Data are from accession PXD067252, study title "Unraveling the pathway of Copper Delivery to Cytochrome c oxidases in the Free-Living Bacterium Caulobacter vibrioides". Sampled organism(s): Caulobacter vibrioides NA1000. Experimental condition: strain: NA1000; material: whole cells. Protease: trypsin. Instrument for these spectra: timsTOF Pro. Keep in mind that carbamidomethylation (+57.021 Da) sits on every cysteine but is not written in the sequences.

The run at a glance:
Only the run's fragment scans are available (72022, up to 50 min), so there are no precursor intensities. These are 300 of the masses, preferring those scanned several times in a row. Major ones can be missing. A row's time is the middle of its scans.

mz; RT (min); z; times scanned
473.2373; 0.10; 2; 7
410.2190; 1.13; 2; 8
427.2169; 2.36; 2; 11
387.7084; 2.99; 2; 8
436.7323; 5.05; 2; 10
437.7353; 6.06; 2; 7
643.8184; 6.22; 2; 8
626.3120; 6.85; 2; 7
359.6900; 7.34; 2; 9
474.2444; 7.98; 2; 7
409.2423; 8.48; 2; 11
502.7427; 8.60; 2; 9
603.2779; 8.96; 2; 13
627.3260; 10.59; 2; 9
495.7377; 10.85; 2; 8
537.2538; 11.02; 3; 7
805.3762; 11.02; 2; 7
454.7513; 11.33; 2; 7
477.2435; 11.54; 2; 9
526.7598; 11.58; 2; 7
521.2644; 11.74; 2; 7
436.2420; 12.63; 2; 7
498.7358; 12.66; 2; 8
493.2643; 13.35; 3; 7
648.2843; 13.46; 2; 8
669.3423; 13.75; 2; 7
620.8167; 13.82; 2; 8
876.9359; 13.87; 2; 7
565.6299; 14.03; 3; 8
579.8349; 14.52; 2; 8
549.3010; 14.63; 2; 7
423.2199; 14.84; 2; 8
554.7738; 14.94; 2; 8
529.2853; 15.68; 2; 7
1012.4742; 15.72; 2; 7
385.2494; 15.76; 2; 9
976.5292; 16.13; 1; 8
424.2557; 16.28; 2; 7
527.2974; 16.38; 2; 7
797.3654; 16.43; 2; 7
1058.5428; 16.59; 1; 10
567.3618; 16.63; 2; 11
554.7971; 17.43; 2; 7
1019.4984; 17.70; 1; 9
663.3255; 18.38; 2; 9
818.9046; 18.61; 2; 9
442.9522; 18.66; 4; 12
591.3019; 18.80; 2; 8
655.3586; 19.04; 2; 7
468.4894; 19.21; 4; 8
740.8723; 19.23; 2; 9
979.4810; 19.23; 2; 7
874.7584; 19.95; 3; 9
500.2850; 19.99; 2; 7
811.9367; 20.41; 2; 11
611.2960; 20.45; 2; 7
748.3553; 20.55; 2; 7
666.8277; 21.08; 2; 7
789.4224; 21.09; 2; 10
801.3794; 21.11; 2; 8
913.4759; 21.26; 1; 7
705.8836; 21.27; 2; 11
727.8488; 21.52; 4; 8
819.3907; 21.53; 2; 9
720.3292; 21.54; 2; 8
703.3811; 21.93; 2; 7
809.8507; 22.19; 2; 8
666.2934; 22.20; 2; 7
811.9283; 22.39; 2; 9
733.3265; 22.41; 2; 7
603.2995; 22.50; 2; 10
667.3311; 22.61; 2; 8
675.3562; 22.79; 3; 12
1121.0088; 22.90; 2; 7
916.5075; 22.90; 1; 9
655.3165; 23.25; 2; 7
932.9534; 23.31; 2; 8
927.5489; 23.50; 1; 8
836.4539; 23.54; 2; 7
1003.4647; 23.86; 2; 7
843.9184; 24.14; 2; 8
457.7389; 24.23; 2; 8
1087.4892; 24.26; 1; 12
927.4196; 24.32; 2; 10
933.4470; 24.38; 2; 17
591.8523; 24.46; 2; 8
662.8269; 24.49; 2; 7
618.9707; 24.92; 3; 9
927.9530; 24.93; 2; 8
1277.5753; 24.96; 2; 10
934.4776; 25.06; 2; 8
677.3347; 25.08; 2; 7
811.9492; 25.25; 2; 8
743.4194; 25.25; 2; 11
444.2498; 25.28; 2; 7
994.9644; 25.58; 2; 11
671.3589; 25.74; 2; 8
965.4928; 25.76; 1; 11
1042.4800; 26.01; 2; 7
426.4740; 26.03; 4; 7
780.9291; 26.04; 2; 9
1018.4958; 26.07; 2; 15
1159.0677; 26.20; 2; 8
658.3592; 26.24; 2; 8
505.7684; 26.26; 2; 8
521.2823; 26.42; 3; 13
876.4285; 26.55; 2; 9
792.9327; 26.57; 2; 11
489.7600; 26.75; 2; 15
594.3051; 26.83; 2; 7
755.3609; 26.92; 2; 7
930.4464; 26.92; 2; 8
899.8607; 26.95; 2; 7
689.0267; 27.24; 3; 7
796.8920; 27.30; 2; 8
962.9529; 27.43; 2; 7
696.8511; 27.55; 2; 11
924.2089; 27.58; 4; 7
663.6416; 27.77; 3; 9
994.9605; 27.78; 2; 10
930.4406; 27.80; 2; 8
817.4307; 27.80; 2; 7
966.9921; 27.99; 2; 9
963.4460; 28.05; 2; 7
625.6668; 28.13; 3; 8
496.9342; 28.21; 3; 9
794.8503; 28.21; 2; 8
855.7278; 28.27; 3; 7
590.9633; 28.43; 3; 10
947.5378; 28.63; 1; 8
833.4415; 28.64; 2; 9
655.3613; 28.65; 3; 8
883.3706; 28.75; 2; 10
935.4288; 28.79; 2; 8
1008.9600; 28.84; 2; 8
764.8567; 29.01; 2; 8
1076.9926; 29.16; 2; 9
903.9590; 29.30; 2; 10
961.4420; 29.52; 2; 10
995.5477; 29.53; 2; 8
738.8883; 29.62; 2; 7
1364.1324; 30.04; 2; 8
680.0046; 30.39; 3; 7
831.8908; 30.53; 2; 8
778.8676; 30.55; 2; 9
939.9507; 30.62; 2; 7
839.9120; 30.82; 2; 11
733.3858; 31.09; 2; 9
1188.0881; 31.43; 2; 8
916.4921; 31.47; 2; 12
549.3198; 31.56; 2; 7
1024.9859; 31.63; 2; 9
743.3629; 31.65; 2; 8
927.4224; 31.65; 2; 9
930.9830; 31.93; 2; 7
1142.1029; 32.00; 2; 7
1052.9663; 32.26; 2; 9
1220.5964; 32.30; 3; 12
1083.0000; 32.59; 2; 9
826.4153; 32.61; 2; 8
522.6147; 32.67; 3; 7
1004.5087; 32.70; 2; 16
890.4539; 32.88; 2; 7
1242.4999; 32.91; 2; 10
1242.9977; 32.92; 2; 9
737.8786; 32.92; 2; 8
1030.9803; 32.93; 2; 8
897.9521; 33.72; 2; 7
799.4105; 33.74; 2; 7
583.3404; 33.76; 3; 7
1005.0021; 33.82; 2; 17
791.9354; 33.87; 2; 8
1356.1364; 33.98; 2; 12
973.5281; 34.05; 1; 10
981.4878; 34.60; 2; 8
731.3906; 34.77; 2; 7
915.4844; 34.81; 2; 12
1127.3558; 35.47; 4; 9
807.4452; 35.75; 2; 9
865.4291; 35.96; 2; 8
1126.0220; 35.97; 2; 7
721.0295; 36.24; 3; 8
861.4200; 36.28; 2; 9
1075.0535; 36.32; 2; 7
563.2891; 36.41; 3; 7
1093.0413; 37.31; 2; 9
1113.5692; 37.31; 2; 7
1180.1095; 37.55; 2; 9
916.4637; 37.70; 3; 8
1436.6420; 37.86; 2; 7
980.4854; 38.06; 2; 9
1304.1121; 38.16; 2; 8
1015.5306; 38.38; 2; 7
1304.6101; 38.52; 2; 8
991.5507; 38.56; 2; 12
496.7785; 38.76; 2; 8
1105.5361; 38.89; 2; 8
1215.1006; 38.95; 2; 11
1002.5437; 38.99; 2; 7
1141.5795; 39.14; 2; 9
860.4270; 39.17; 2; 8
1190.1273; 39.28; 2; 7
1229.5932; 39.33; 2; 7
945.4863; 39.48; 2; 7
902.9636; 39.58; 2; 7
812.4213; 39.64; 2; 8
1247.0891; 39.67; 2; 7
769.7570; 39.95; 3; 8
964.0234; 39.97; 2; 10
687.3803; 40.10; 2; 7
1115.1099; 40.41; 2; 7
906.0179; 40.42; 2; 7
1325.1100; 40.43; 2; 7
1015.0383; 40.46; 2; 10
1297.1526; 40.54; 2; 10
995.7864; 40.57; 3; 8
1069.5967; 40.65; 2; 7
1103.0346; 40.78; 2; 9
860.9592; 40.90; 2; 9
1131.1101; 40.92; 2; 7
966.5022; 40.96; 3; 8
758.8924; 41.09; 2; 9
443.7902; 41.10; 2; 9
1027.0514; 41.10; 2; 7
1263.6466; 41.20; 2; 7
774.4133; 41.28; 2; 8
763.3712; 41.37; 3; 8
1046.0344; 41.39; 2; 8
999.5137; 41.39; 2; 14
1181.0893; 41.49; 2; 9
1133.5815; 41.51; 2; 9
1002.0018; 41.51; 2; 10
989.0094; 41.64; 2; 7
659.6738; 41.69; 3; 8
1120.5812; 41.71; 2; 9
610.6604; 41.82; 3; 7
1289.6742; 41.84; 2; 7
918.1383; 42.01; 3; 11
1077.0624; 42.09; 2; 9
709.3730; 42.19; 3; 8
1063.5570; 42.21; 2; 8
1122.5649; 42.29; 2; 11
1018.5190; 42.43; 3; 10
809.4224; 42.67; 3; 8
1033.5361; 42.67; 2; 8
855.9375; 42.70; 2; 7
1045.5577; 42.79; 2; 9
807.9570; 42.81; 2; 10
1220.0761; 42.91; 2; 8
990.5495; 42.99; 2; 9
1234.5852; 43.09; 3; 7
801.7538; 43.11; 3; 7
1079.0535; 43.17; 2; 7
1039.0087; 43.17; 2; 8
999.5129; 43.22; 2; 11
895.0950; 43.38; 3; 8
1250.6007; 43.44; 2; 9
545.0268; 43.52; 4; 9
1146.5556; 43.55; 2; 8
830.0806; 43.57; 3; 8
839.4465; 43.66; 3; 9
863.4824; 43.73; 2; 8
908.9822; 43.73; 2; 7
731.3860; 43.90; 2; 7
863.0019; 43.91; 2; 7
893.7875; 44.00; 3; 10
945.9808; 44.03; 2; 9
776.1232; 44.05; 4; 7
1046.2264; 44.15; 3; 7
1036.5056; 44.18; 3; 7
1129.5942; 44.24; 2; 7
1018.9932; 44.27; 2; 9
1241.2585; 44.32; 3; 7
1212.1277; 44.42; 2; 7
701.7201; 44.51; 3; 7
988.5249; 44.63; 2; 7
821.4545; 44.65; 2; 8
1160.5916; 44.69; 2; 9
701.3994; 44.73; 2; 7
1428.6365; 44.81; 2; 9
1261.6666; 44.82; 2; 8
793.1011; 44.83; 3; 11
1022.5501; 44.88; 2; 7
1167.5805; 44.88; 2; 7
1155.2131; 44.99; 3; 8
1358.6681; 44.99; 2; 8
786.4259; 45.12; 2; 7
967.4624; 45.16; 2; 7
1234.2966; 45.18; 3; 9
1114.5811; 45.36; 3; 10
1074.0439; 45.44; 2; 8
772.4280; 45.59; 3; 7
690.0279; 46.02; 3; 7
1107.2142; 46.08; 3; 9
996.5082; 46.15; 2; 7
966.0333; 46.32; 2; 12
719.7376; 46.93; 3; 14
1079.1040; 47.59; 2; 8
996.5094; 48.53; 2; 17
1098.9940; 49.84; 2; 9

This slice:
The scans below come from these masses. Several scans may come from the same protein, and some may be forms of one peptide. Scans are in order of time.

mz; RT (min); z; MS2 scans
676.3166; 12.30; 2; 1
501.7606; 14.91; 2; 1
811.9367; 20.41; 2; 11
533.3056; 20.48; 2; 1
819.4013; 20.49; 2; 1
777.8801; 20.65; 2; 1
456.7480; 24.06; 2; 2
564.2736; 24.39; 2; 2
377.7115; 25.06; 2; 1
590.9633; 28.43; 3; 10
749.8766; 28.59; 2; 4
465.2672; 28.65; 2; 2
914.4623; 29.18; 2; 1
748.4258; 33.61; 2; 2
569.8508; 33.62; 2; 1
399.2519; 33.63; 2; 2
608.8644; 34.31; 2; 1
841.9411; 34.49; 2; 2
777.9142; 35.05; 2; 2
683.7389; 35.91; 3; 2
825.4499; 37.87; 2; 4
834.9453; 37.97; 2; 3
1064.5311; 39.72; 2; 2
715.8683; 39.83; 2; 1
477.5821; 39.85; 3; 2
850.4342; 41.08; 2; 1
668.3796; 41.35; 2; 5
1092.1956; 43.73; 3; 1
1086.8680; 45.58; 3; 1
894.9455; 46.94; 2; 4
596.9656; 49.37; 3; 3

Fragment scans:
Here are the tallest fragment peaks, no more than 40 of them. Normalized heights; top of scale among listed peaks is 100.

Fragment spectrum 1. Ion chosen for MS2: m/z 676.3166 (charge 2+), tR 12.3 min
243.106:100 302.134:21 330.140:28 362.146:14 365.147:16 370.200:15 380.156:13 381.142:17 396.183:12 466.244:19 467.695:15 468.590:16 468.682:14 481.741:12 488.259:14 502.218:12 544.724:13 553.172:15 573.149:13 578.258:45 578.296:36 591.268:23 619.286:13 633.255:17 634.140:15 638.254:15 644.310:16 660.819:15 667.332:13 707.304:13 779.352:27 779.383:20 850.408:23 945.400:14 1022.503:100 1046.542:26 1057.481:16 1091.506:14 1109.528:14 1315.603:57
Possible sequences: {"NQSATANSM[+15.9949]NAVK": 0.99}
Ions assigned: 243.106 [b2]; 330.140 [b3]; 502.218 [b5]; 578.296 [y5]; 619.286 [y12++]; 779.383 [y7]; 850.408 [y8]; 1022.503 [y10]; 1091.506 [y11-H2O]; 1109.528 [y11]

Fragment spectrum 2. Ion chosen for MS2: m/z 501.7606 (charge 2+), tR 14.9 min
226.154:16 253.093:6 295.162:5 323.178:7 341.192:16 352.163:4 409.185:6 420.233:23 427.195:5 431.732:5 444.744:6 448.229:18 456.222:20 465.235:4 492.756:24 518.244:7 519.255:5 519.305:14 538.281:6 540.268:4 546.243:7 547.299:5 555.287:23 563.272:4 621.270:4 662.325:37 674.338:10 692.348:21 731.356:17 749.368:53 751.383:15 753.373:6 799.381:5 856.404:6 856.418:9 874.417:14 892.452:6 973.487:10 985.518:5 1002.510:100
Possible sequences: {"GT[-18.0106]IGHVDHGK": 0.90}
Ions assigned: 226.154 [a3]; 253.093 [internal DH]; 341.192 [y3]; 352.163 [internal HVD]; 409.185 [internal GHVD]; 420.233 [a5]; 431.732 [y8++]; 448.229 [b5]; 456.222 [y4]; 492.756 [p-H2O++]; 519.305 [a6]; 547.299 [b6]; 555.287 [y5]; 662.325 [b7]; 674.338 [y6-H2O]; 692.348 [y6]; 731.356 [y7-H2O]; 749.368 [y7]; 799.381 [b8]; 856.404 [b9]; 1002.510 [p]

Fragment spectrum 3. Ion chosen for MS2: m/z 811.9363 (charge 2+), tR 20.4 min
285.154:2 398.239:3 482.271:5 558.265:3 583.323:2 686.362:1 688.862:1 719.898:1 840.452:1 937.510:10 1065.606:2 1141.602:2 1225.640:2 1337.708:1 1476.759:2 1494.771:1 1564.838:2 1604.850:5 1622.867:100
Possible sequences: {"GQVLCKPGSITPHTK": 0.99}
Ions assigned: 285.154 [b3]; 398.239 [b4]; 482.271 [y4]; 558.265 [b5]; 583.323 [y5]; 686.362 [b6]; 840.452 [b8]; 937.510 [y9]; 1065.606 [y10]; 1141.602 [b11]; 1225.640 [y11]; 1476.759 [b14]; 1622.867 [p]

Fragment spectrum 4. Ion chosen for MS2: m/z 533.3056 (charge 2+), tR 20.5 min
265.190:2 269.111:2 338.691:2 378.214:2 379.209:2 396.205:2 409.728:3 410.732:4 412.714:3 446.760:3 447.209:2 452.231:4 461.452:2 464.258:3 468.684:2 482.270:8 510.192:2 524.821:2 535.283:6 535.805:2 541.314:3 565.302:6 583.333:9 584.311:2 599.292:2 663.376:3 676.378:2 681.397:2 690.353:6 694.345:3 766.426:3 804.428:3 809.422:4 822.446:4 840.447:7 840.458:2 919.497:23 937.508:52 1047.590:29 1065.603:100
Relative to scan 3, the neutral mass is about 557.26 Da lighter. Shared peaks include that scan's y4 and y9. Moved by the same mass: scan 3's b14 to 919.497 (b9 here).
Possible sequences: {"KPGSITPHTK": 0.99}
Ions assigned: 409.728 [b8++]; 464.258 [y4-H2O]; 482.270 [y4]; 565.302 [y5-H2O]; 663.376 [b7-H2O]; 681.397 [b7]; 822.446 [y8-H2O]; 840.458 [y8]; 919.497 [b9]; 937.508 [y9]; 1065.603 [p]

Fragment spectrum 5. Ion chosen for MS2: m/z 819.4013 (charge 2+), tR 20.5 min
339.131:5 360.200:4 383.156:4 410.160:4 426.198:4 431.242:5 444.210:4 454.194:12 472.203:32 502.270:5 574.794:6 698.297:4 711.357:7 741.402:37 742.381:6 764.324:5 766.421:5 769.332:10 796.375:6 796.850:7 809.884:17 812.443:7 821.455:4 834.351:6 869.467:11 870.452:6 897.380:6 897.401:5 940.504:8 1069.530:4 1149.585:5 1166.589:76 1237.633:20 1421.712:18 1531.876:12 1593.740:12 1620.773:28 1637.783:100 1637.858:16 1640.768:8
Possible sequences: {"TDT[-18.0106]TAPEAGAPAAAAGGAR": 0.45, "TDTT[-18.0106]APEAGAPAAAAGGAR": 0.40}
These differ only in where the modification sits.
Ions assigned, taking the likeliest candidate: 360.200 [y4]; 383.156 [b4-H2O]; 426.198 [internal PEAGA]; 431.242 [y5]; 444.210 [a5]; 454.194 [b5-H2O]; 472.203 [b5]; 502.270 [y6]; 574.794 [y14-H2O++]; 698.297 [b7]; 711.357 [y17++]; 741.402 [y9]; 769.332 [b8]; 812.443 [y10]; 869.467 [y11]; 897.401 [b10]; 940.504 [y12]; 1069.530 [y13]; 1149.585 [y14-NH3]; 1166.589 [y14]; 1237.633 [y15]; 1421.712 [y17]; 1637.783 [p]

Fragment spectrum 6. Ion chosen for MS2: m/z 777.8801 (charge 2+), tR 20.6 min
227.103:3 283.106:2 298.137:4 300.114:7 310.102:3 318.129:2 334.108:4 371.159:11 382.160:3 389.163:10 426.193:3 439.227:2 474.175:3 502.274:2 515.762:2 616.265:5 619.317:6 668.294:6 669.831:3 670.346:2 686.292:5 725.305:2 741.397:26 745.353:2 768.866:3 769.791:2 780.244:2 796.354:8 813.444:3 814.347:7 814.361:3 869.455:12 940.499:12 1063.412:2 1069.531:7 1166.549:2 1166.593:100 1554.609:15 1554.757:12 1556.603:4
Possible sequences: {"DTTAPEAGAPAAAAGGAR": 0.90}
Ions assigned: 227.103 [internal PE]; 298.137 [internal APE]; 300.114 [b3-H2O]; 318.129 [b3]; 371.159 [b4-H2O]; 389.163 [b4]; 439.227 [internal PAAAAG]; 502.274 [y6]; 619.317 [y15++]; 668.294 [b7-H2O]; 669.831 [y16++]; 686.292 [b7]; 725.305 [b8-H2O]; 741.397 [y9]; 768.866 [p-H2O++]; 796.354 [b9-H2O]; 814.361 [b9]; 869.455 [y11]; 940.499 [y12]; 1069.531 [y13]; 1166.593 [y14]

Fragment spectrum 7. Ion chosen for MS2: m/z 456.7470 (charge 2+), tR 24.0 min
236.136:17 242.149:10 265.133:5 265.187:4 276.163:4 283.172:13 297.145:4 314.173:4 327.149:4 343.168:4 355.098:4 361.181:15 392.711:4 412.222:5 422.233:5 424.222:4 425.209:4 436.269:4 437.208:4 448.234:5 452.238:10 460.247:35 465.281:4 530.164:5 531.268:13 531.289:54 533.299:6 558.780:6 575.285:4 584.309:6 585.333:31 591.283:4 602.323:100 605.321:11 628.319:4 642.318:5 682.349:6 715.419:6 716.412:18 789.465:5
Possible sequences: {"GS[-18.0106]ALAAVEGR": 0.85}
Ions assigned: 242.149 [internal AAV]; 343.168 [y3-H2O]; 361.181 [y3]; 448.234 [p-NH3++]; 460.247 [y4]; 531.289 [y5]; 584.309 [y6-H2O]; 602.323 [y6]; 715.419 [y7]

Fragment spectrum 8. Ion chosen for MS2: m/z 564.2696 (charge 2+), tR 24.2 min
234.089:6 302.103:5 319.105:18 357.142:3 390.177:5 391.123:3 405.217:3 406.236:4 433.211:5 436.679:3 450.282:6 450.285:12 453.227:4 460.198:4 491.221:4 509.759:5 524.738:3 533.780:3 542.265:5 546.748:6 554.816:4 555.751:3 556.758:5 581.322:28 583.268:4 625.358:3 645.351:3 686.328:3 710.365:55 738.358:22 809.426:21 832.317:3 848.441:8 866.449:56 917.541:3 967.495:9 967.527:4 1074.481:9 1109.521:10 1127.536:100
Possible sequences: {"CTGVEMFRK": 0.99}
Ions assigned: 234.089 [a2]; 319.105 [b3]; 405.217 [y6++]; 450.282 [y3]; 491.221 [b8++]; 555.751 [p-NH3++]; 581.322 [y4]; 710.365 [y5]; 809.426 [y6]; 848.441 [y7-H2O]; 866.449 [y7]; 967.495 [y8]

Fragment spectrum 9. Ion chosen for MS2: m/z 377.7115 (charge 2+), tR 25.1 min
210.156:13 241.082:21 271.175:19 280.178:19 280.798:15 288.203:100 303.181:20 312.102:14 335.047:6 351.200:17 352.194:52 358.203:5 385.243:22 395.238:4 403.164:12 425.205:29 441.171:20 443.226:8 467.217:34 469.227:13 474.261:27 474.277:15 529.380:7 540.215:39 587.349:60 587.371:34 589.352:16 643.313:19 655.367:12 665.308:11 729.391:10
Possible sequences: {"NSAPPIR": 0.60}
Ions assigned: 271.175 [y2-NH3]; 288.203 [y2]; 467.217 [b5]

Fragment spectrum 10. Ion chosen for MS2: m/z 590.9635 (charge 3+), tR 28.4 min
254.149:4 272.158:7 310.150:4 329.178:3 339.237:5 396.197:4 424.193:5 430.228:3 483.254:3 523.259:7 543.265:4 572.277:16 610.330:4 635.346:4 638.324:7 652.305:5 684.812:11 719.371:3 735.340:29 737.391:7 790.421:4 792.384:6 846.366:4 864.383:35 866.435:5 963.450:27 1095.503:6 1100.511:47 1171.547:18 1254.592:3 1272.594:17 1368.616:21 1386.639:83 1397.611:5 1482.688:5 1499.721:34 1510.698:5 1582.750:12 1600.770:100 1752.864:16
Possible sequences: {"GITINTAHVEYET[-18.0106]ANR": 0.60, "GITINTAHVEYE[-18.0106]TANR": 0.25}
These differ only in where the modification sits.
Ions assigned, taking the likeliest candidate: 254.149 [b3-H2O]; 272.158 [b3]; 310.150 [internal TAH]; 329.178 [internal TIN]; 424.193 [internal NTAH]; 430.228 [internal TINT]; 572.277 [y5]; 684.812 [y12-H2O++]; 735.340 [y6]; 790.421 [b8-H2O]; 846.366 [y7-H2O]; 864.383 [y7]; 963.450 [y8]; 1100.511 [y9]; 1171.547 [y10]; 1254.592 [y11-H2O]; 1272.594 [y11]; 1368.616 [y12-H2O]; 1386.639 [y12]; 1482.688 [y13-NH3]; 1499.721 [y13]; 1582.750 [y14-H2O]; 1600.770 [y14]

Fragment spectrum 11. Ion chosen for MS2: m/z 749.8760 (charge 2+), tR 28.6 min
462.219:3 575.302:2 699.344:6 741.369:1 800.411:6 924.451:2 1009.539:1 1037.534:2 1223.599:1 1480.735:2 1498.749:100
Possible sequences: {"AAVEGRDPQIGEEK": 0.90}
Ions assigned: 462.219 [y4]; 575.302 [y5]; 699.344 [b7]; 741.369 [p-NH3++]; 800.411 [y7]; 924.451 [b9]; 1009.539 [a10]; 1037.534 [b10]; 1223.599 [b12]; 1498.749 [p]

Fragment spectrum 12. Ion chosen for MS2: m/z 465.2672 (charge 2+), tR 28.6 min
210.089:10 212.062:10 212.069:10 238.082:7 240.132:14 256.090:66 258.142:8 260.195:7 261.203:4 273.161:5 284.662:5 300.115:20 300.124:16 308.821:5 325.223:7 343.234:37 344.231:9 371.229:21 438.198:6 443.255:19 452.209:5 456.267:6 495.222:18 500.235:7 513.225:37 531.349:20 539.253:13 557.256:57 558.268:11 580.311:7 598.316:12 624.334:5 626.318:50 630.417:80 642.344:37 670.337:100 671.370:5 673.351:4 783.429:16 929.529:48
Possible sequences: {"T[-18.0106]TDVTGIIK": 0.35, "TT[-18.0106]DVTGIIK": 0.35, "TTD[-18.0106]VTGIIK": 0.15}
These differ only in where the modification sits.
Ions assigned, taking the likeliest candidate: 240.132 [internal VTG-H2O]; 258.142 [internal VTG]; 260.195 [y2]; 300.115 [b3]; 371.229 [internal VTGI]; 456.267 [p-H2O++]; 500.235 [b5]; 531.349 [y5]; 539.253 [b6-H2O]; 557.256 [b6]; 630.417 [y6]; 642.344 [a7]; 670.337 [b7]; 783.429 [b8]; 929.529 [p]

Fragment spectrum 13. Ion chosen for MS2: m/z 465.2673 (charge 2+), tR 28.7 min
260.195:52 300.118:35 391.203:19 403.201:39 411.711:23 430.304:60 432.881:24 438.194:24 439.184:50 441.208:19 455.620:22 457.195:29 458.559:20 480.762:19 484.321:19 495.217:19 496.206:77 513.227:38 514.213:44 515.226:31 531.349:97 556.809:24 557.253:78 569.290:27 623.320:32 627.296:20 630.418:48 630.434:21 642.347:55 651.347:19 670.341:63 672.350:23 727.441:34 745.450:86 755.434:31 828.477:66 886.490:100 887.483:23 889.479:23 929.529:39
Possible sequences: {"TT[-18.0106]DVTGIIK": 0.75, "TTD[-18.0106]VTGIIK": 0.05, "T[-18.0106]TDVTGIIK": 0.05}
These differ only in where the modification sits.
Ions assigned, taking the likeliest candidate: 260.195 [y2]; 300.118 [b3]; 430.304 [y4]; 531.349 [y5]; 557.253 [b6]; 630.418 [y6]; 642.347 [a7]; 670.341 [b7]; 727.441 [y7-H2O]; 745.450 [y7]; 828.477 [y8]; 929.529 [p]

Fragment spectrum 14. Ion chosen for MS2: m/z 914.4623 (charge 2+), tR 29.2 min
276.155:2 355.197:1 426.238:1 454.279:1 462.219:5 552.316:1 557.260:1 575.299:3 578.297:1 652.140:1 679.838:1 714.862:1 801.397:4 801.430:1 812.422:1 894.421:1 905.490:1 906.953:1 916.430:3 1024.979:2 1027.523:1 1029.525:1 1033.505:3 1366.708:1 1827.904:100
Relative to scan 11, the neutral mass is about 329.17 Da heavier. Shared peaks include scan 11's y4 and y5. Shifted by that mass: scan 11's b10 to 1366.708 (b14 here).
Possible sequences: {"GSALAAVEGRDPQ[+0.9840]IGEEK": 0.85}
Ions assigned: 276.155 [y2]; 462.219 [y4]; 552.316 [b7-H2O]; 575.299 [y5]; 714.862 [y13++]; 801.397 [y7]; 916.430 [y8]; 1027.523 [b11]; 1366.708 [b14]; 1827.904 [p]

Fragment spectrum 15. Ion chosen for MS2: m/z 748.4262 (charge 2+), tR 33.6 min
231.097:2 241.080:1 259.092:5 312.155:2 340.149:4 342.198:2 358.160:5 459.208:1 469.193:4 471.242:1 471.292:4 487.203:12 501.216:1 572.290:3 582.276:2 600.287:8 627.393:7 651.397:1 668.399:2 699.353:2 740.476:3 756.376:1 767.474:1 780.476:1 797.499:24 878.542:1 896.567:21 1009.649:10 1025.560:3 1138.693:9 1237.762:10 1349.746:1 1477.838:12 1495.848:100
Possible sequences: {"EEVEIVGIRPVQK": 0.99}
Ions assigned: 231.097 [a2]; 241.080 [b2-H2O]; 259.092 [b2]; 340.149 [b3-H2O]; 358.160 [b3]; 459.208 [a4]; 469.193 [b4-H2O]; 471.242 [internal EVEI]; 471.292 [y4]; 487.203 [b4]; 572.290 [a5]; 582.276 [b5-H2O]; 600.287 [b5]; 627.393 [y5]; 699.353 [b6]; 740.476 [y6]; 756.376 [b7]; 780.476 [y7-NH3]; 797.499 [y7]; 896.567 [y8]; 1009.649 [y9]; 1025.560 [b9]; 1138.693 [y10]; 1237.762 [y11]; 1349.746 [b12]; 1495.848 [p]

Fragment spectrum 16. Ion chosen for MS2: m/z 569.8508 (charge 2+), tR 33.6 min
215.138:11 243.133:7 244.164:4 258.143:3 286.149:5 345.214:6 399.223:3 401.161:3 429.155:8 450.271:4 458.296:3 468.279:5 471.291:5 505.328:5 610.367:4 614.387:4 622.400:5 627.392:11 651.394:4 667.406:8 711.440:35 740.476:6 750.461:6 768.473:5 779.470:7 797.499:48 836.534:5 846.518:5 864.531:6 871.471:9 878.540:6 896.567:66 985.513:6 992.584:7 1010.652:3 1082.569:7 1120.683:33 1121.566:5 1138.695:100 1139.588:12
Relative to scan 15, this peptide measures about 357.15 Da lighter. The peaks in common include scan 15's y4, y5, y6, y7 and y8. Shifted by that mass: that scan's b5 to 243.133 (b2 here), b7 to 399.223 (b4 here), b12 to 992.584 (b9 here).
Possible sequences: {"EIVGIRPVQK": 0.99}
Ions assigned: 215.138 [a2]; 243.133 [b2]; 258.143 [y2-NH3]; 399.223 [b4]; 471.291 [y4]; 505.328 [y9++]; 610.367 [y5-NH3]; 627.392 [y5]; 740.476 [y6]; 797.499 [y7]; 836.534 [a8]; 846.518 [b8-H2O]; 864.531 [b8]; 896.567 [y8]; 992.584 [b9]; 1138.695 [p]

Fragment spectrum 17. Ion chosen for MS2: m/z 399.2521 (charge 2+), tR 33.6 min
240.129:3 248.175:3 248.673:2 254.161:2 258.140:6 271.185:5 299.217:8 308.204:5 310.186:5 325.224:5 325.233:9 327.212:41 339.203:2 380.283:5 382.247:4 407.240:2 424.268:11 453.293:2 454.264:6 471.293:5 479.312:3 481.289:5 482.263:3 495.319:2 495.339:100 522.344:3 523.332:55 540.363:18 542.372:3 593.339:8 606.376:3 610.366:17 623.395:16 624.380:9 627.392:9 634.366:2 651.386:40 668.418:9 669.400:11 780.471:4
Compared with scan 16, the neutral mass is about 341.20 Da lighter. The peaks in common include that scan's y4 and y5. Moved by the same mass: scan 16's b8 to 523.332 (b5 here), b9 to 651.386 (b6 here).
Possible sequences: {"GIRPVQK": 0.99}
Ions assigned: 254.161 [internal RP]; 299.217 [a3]; 310.186 [b3-NH3]; 327.212 [b3]; 407.240 [b4-NH3]; 424.268 [b4]; 454.264 [y4-NH3]; 471.293 [y4]; 481.289 [internal RPVQ]; 495.339 [a5]; 523.332 [b5]; 610.366 [y5-NH3]; 623.395 [a6]; 627.392 [y5]; 634.366 [b6-NH3]; 651.386 [b6]

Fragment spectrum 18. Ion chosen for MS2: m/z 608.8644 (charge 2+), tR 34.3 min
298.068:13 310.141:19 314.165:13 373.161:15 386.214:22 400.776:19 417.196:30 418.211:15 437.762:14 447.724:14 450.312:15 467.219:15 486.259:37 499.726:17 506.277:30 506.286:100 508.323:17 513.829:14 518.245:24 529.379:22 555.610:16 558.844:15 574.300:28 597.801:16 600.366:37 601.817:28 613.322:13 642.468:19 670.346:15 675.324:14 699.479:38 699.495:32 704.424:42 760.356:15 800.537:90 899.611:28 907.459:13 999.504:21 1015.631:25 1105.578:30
Possible sequences: {"TTDVTGIIKLR": 0.99}
Ions assigned: 400.776 [y7++]; 417.196 [b4]; 450.312 [y8++]; 518.245 [b5]; 529.379 [y4]; 642.468 [y5]; 670.346 [b7-H2O]; 699.495 [y6]; 800.537 [y7]; 899.611 [y8]

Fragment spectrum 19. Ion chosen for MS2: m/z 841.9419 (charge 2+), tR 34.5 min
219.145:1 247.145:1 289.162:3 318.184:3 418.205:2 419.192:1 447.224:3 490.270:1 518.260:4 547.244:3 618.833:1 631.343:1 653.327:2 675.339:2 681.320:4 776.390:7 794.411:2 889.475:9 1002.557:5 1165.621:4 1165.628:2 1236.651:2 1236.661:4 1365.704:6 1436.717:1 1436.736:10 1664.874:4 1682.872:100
Possible sequences: {"FVAEAYILTKEEGGR": 0.99}
Ions assigned: 247.145 [b2]; 289.162 [y3]; 318.184 [b3]; 418.205 [y4]; 447.224 [b4]; 490.270 [a5]; 518.260 [b5]; 547.244 [y5]; 618.833 [y11++]; 653.327 [a6]; 675.339 [y6]; 681.320 [b6]; 776.390 [y7]; 794.411 [b7]; 889.475 [y8]; 1002.557 [y9]; 1165.621 [y10]; 1236.661 [y11]; 1365.704 [y12]; 1436.736 [y13]; 1682.872 [p]

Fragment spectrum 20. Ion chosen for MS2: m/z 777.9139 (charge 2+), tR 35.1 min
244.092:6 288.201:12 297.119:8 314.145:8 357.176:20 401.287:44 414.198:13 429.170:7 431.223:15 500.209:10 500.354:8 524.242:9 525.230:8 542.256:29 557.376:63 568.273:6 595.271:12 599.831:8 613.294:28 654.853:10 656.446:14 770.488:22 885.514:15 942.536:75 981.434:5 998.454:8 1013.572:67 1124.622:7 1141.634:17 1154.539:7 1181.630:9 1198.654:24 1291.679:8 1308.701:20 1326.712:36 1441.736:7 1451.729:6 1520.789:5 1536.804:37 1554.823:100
Possible sequences: {"LDQGQAGDNVGVLLR": 0.99}
Ions assigned: 244.092 [internal DQ]; 288.201 [y2]; 314.145 [internal QGQ]; 357.176 [b3]; 401.287 [y3]; 414.198 [b4]; 429.170 [internal DQGQ]; 500.354 [y4]; 524.242 [b5-H2O]; 525.230 [b5-NH3]; 542.256 [b5]; 557.376 [y5]; 599.831 [y12++]; 613.294 [b6]; 654.853 [y13-H2O++]; 656.446 [y6]; 770.488 [y7]; 885.514 [y8]; 942.536 [y9]; 981.434 [b10-NH3]; 998.454 [b10]; 1013.572 [y10]; 1141.634 [y11]; 1154.539 [b12]; 1181.630 [y12-NH3]; 1198.654 [y12]; 1308.701 [y13-H2O]; 1326.712 [y13]; 1441.736 [y14]; 1554.823 [p]

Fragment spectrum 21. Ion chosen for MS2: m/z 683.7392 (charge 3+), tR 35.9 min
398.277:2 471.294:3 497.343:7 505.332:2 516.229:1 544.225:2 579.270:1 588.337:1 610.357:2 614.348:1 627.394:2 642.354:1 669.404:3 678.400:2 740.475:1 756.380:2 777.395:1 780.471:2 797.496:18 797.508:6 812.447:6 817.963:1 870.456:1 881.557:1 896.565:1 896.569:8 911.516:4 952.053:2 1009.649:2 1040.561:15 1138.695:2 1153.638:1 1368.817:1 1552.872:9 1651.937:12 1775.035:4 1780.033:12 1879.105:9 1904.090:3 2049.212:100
Compared with scan 15, the neutral mass is about 553.36 Da heavier. Recurring here: that scan's y4, y5, y6, y7, y8, y9 and y10. Shifted by that mass: that scan's b2 to 812.447 (b8 here), b3 to 911.516 (b9 here), b4 to 1040.561 (b10 here), b5 to 1153.638 (b11 here).
Possible sequences: {"GIVKVGEEVEIVGIRPVQK": 0.99}
Ions assigned: 398.277 [b4]; 471.294 [y4]; 497.343 [b5]; 505.332 [y9++]; 610.357 [y5-NH3]; 627.394 [y5]; 740.475 [y6]; 780.471 [y7-NH3]; 797.496 [y7]; 812.447 [b8]; 817.963 [y15-NH3++]; 896.569 [y8]; 911.516 [b9]; 952.053 [b18++]; 1009.649 [y9]; 1040.561 [b10]; 1138.695 [y10]; 1153.638 [b11]; 1552.872 [y14]; 1651.937 [y15]; 1775.035 [b17]; 1780.033 [y16]; 1879.105 [y17]; 2049.212 [p]

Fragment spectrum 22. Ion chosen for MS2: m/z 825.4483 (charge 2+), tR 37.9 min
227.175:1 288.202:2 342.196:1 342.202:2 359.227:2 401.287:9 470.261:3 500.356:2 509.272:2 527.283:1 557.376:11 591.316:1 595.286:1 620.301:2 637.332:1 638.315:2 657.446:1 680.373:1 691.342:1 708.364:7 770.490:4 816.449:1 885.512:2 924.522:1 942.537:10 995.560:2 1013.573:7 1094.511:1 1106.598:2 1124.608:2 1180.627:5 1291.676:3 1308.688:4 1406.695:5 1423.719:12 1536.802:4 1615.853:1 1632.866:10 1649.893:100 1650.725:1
Possible sequences: unassigned

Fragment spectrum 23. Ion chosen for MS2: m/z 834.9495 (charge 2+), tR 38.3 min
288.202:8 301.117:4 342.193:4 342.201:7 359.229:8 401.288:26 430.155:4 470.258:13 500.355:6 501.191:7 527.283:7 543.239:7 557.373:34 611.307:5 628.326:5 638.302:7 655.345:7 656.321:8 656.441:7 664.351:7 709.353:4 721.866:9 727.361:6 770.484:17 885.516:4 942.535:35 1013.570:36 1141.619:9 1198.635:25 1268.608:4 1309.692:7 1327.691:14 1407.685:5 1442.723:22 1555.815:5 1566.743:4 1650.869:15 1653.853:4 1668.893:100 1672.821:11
Compared with scan 20, the neutral mass is about 114.07 Da heavier. Recurring here: scan 20's y5, y6, y7, y8, y9, y10, y11 and y12. Shifted by that mass: that scan's b5 to 656.321 (b6 here), b6 to 727.361 (b7 here), b12 to 1268.608 (b13 here), y14 to 1555.815 (y15 here).
Possible sequences: {"LLDQ[+0.9840]GQAGDNVGVLLR": 0.65, "LLDQGQ[+0.9840]AGDNVGVLLR": 0.35}
These differ only in where the modification sits.
Ions assigned, taking the likeliest candidate: 288.202 [y2]; 342.201 [b3]; 401.288 [y3]; 430.155 [internal DQ[+0.9840]GQ]; 500.355 [y4]; 557.373 [y5]; 628.326 [a6]; 638.302 [b6-H2O]; 655.345 [y13-H2O++]; 656.321 [b6]; 656.441 [y6]; 664.351 [y13++]; 709.353 [b7-H2O]; 721.866 [y14++]; 727.361 [b7]; 770.484 [y7]; 885.516 [y8]; 942.535 [y9]; 1013.570 [y10]; 1141.619 [y11]; 1198.635 [y12]; 1268.608 [b13]; 1309.692 [y13-H2O]; 1327.691 [y13]; 1442.723 [y14]; 1555.815 [y15]; 1668.893 [p]

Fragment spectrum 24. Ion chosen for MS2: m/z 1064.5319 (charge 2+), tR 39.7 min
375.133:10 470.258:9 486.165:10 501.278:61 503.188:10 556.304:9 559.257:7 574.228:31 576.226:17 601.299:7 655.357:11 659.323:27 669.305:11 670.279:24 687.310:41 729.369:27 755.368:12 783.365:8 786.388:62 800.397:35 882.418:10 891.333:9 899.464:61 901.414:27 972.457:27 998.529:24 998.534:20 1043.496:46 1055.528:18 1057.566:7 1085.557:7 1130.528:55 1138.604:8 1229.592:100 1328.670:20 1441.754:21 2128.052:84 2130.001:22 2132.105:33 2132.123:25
Possible sequences: {"AQMDGAILVVSAADGPMPQTR": 0.99}
Ions assigned: 375.133 [internal QMD]; 486.165 [b5-NH3]; 501.278 [y4]; 503.188 [b5]; 574.228 [b6]; 669.305 [b7-H2O]; 670.279 [b7-NH3]; 687.310 [b7]; 729.369 [y6]; 783.365 [b8-NH3]; 786.388 [y7]; 800.397 [b8]; 899.464 [b9]; 901.414 [y8]; 972.457 [y9]; 998.534 [b10]; 1043.496 [y10]; 1055.528 [p-H2O++]; 1057.566 [a11]; 1085.557 [b11]; 1130.528 [y11]; 1138.604 [b12-H2O]; 1229.592 [y12]; 1328.670 [y13]; 1441.754 [y14]; 2128.052 [p]

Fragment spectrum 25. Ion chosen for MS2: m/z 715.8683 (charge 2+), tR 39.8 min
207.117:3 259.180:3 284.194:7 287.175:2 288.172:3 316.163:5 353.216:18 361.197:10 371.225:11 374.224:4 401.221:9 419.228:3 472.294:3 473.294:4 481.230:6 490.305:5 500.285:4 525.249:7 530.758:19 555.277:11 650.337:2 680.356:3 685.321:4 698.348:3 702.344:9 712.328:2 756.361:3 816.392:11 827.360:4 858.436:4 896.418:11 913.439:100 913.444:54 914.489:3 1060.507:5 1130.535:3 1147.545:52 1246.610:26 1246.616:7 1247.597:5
Possible sequences: {"AIVSFPNFGHWR": 0.99}
Ions assigned: 284.194 [b3]; 353.216 [b4-H2O]; 361.197 [y2]; 371.225 [b4]; 481.230 [y3-NH3]; 500.285 [b5-H2O]; 530.758 [y8++]; 555.277 [y4]; 680.356 [y11++]; 685.321 [y5-NH3]; 702.344 [y5]; 816.392 [y6]; 858.436 [b8-H2O]; 896.418 [y7-NH3]; 913.444 [y7]; 1060.507 [y8]; 1147.545 [y9]; 1246.610 [y10]

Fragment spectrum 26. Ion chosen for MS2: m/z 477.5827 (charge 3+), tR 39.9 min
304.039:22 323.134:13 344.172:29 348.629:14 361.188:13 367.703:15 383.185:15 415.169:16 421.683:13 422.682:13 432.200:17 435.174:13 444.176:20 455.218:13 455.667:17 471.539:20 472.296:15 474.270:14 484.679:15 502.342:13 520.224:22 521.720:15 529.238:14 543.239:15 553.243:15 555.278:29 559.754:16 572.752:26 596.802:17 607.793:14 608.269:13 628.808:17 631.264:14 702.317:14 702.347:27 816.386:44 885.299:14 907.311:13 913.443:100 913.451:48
The same neutral mass as scan 25, in a different charge state and at about the same time. The peaks in common include scan 25's y4, y5, y6 and y7.
Possible sequences: {"AIVSFPNFGHWR": 0.90}
Ions assigned: 344.172 [y2-NH3]; 383.185 [y9+++]; 555.278 [y4]; 628.808 [b11++]; 702.347 [y5]; 816.386 [y6]; 913.443 [y7]

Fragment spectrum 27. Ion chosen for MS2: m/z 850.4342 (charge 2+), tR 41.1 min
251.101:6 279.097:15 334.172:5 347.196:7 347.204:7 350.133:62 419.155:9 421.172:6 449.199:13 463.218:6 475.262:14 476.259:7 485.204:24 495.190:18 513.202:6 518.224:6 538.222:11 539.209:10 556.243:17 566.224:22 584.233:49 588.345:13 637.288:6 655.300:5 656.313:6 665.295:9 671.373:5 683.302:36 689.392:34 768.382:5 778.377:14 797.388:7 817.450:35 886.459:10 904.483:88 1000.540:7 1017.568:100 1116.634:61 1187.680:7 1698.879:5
Possible sequences: {"SFDYAVLSQTLQATR": 0.99}
Ions assigned: 251.101 [internal DY-CO]; 279.097 [internal DY]; 334.172 [internal YAV]; 347.204 [y3]; 350.133 [b3]; 449.199 [internal DYAV]; 475.262 [y4]; 485.204 [a4]; 495.190 [b4-H2O]; 513.202 [b4]; 556.243 [a5]; 566.224 [b5-H2O]; 584.233 [b5]; 588.345 [y5]; 665.295 [b6-H2O]; 683.302 [b6]; 689.392 [y6]; 778.377 [b7-H2O]; 817.450 [y7]; 904.483 [y8]; 1000.540 [y9-NH3]; 1017.568 [y9]; 1116.634 [y10]; 1187.680 [y11]

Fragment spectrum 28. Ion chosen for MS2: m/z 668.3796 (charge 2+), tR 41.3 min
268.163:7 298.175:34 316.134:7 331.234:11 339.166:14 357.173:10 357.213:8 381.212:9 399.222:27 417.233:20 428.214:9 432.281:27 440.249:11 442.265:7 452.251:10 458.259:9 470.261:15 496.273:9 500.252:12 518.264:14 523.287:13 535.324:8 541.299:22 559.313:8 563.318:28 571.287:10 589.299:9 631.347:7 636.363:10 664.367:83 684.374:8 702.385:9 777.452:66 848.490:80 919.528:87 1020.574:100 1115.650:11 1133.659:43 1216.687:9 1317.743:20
Possible sequences: {"TTLTAAITMTLAK": 0.99}
Ions assigned: 298.175 [b3-H2O]; 331.234 [y3]; 357.213 [internal LTAA]; 399.222 [b4-H2O]; 417.233 [b4]; 432.281 [y4]; 470.261 [b5-H2O]; 541.299 [b6-H2O]; 559.313 [b6]; 563.318 [y5]; 664.367 [y6]; 777.452 [y7]; 848.490 [y8]; 919.528 [y9]; 1020.574 [y10]; 1115.650 [y11-H2O]; 1133.659 [y11]; 1216.687 [y12-H2O]

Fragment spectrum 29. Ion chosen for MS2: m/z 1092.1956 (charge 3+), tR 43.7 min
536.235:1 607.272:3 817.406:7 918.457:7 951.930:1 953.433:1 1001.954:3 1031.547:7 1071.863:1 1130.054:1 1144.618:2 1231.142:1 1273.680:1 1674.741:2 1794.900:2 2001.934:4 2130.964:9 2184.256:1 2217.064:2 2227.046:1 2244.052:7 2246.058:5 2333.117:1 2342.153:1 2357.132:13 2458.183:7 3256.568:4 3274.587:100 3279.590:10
Possible sequences: {"LREGVEM[+15.9949]IM[+15.9949]PGDNAELDVELITPIAMEEK": 0.90}
Ions assigned: 536.235 [y4]; 607.272 [y5]; 817.406 [y7]; 918.457 [y8]; 951.930 [b17++]; 1031.547 [y9]; 1144.618 [y10]; 1273.680 [y11]; 1674.741 [b15]; 2001.934 [b18]; 2130.964 [b19]; 2227.046 [b20-NH3]; 2244.052 [b20]; 2357.132 [b21]; 2458.183 [b22]; 3274.587 [p]

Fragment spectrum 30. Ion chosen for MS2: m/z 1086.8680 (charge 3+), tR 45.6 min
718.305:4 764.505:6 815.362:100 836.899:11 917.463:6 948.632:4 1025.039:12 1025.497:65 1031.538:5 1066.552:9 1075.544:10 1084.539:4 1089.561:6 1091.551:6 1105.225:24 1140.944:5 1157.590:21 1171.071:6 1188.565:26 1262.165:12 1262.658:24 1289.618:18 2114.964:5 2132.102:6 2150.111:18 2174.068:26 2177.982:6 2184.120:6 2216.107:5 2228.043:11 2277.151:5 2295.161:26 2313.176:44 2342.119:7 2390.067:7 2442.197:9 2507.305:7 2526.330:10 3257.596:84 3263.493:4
Possible sequences: {"LREGVEMIM[+15.9949]PGDNAELDVELITPIAMEEK": 0.35, "LREGVEM[+15.9949]IMPGDNAELDVELITPIAMEEK": 0.25}
These differ only in where the modification sits.
Ions assigned, taking the likeliest candidate: 1031.538 [y9]; 1171.071 [b21++]; 2114.964 [b19]; 2228.043 [b20]; 2442.197 [b22]

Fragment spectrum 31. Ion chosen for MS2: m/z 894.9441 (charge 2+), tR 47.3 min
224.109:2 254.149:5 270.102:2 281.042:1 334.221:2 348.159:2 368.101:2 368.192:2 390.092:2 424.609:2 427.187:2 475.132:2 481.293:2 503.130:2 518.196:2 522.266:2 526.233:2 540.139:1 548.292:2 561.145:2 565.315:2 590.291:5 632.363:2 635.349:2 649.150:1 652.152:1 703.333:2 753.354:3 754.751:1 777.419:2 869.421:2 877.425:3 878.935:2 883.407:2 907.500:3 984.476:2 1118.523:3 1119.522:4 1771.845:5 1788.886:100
Possible sequences: {"GITINTAHVEYETANR": 0.90}
Ions assigned: 254.149 [b3-H2O]; 590.291 [y5]; 753.354 [y6]; 907.500 [b9]; 1118.523 [y9]; 1119.522 [y9 iso1]; 1788.886 [p]

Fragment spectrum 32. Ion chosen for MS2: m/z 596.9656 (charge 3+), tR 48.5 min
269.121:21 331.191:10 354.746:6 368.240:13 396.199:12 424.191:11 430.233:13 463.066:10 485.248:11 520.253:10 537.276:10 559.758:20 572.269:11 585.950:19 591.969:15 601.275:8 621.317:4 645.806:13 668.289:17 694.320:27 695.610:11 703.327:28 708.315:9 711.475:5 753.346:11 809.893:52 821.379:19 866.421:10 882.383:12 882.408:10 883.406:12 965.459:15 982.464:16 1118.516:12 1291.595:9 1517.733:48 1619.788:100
Possible sequences: {"GITINTAHVEYETANR": 0.90}
Ions assigned: 396.199 [b8-NH3++]; 424.191 [internal NTAH]; 559.758 [y9++]; 572.269 [y5-H2O]; 645.806 [y11++]; 694.320 [y12-NH3++]; 753.346 [y6]; 809.893 [y14++]; 866.421 [y15++]; 882.383 [y7]; 1118.516 [y9]; 1517.733 [y13]

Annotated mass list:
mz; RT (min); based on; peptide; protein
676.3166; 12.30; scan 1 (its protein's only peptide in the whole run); NQSATANSM[+15.9949]NAVK; fljN (rests on one peptide)
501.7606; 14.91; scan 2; GT[-18.0106]IGHVDHGK; tufA
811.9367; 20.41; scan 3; GQVLCKPGSITPHTK; tufA
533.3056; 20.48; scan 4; KPGSITPHTK; tufA
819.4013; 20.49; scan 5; TDT[-18.0106]TAPEAGAPAAAAGGAR (site uncertain); rpsR
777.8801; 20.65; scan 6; DTTAPEAGAPAAAAGGAR; rpsR
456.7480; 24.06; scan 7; GS[-18.0106]ALAAVEGR; tufA
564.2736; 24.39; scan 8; CTGVEMFRK; tufA
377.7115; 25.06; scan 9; NSAPPIR (uncertain); Methyltransferase (A0A0H3C502), if the peptide is right
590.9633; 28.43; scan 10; GITINTAHVEYET[-18.0106]ANR (site uncertain); tufA
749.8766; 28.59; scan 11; AAVEGRDPQIGEEK; tufA
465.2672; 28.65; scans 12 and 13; TT[-18.0106]DVTGIIK (site uncertain); tufA
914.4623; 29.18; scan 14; GSALAAVEGRDPQ[+0.9840]IGEEK; tufA
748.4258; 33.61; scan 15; EEVEIVGIRPVQK; tufA
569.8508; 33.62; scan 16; EIVGIRPVQK; tufA
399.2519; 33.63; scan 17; GIRPVQK; tufA
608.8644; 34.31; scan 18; TTDVTGIIKLR; tufA
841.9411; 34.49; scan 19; FVAEAYILTKEEGGR; tufA
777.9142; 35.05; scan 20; LDQGQAGDNVGVLLR; tufA
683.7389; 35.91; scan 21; GIVKVGEEVEIVGIRPVQK; tufA
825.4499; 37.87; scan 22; not assigned; -
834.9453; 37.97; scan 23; LLDQ[+0.9840]GQAGDNVGVLLR (site uncertain); tufA
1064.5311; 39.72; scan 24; AQMDGAILVVSAADGPMPQTR; tufA
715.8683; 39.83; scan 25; AIVSFPNFGHWR; Methyltransferase (A0A0H3C502)
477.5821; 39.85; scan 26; AIVSFPNFGHWR; Methyltransferase (A0A0H3C502)
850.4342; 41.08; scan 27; SFDYAVLSQTLQATR; Methyltransferase (A0A0H3C502)
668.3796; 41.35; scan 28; TTLTAAITMTLAK; tufA
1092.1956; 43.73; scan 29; LREGVEM[+15.9949]IM[+15.9949]PGDNAELDVELITPIAMEEK; tufA
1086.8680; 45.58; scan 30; LREGVEMIM[+15.9949]PGDNAELDVELITPIAMEEK (only a guess); tufA, if the peptide is right
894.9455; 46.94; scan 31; GITINTAHVEYETANR; tufA
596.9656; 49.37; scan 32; GITINTAHVEYETANR; tufA

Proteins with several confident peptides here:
- Scans 2, 3, 4, 7, 8, 10, 11, 12, 13, 14, 15, 16, 17, 18, 19, 20, 21, 23, 24, 28, 29, 31 and 32: 20 peptides of Elongation factor Tu (tufA, Q99QM0). These scans cover residues 16-38, 60-75, 97-117, 173-190, 237-255, 258-282, 292-321 and 337-374 of its 396 residues. Scan 30 may belong here too.
- Scans 5 and 6: 2 peptides of Small ribosomal subunit protein bS18 (rpsR, B8GVN5). These scans cover residues 2-20 of its 92 residues.
- Scans 25, 26 and 27: 2 peptides of Methyltransferase (CCNA_00558, A0A0H3C502). These scans cover residues 80-94 and 110-121 of its 221 residues. Scan 9 may belong here too.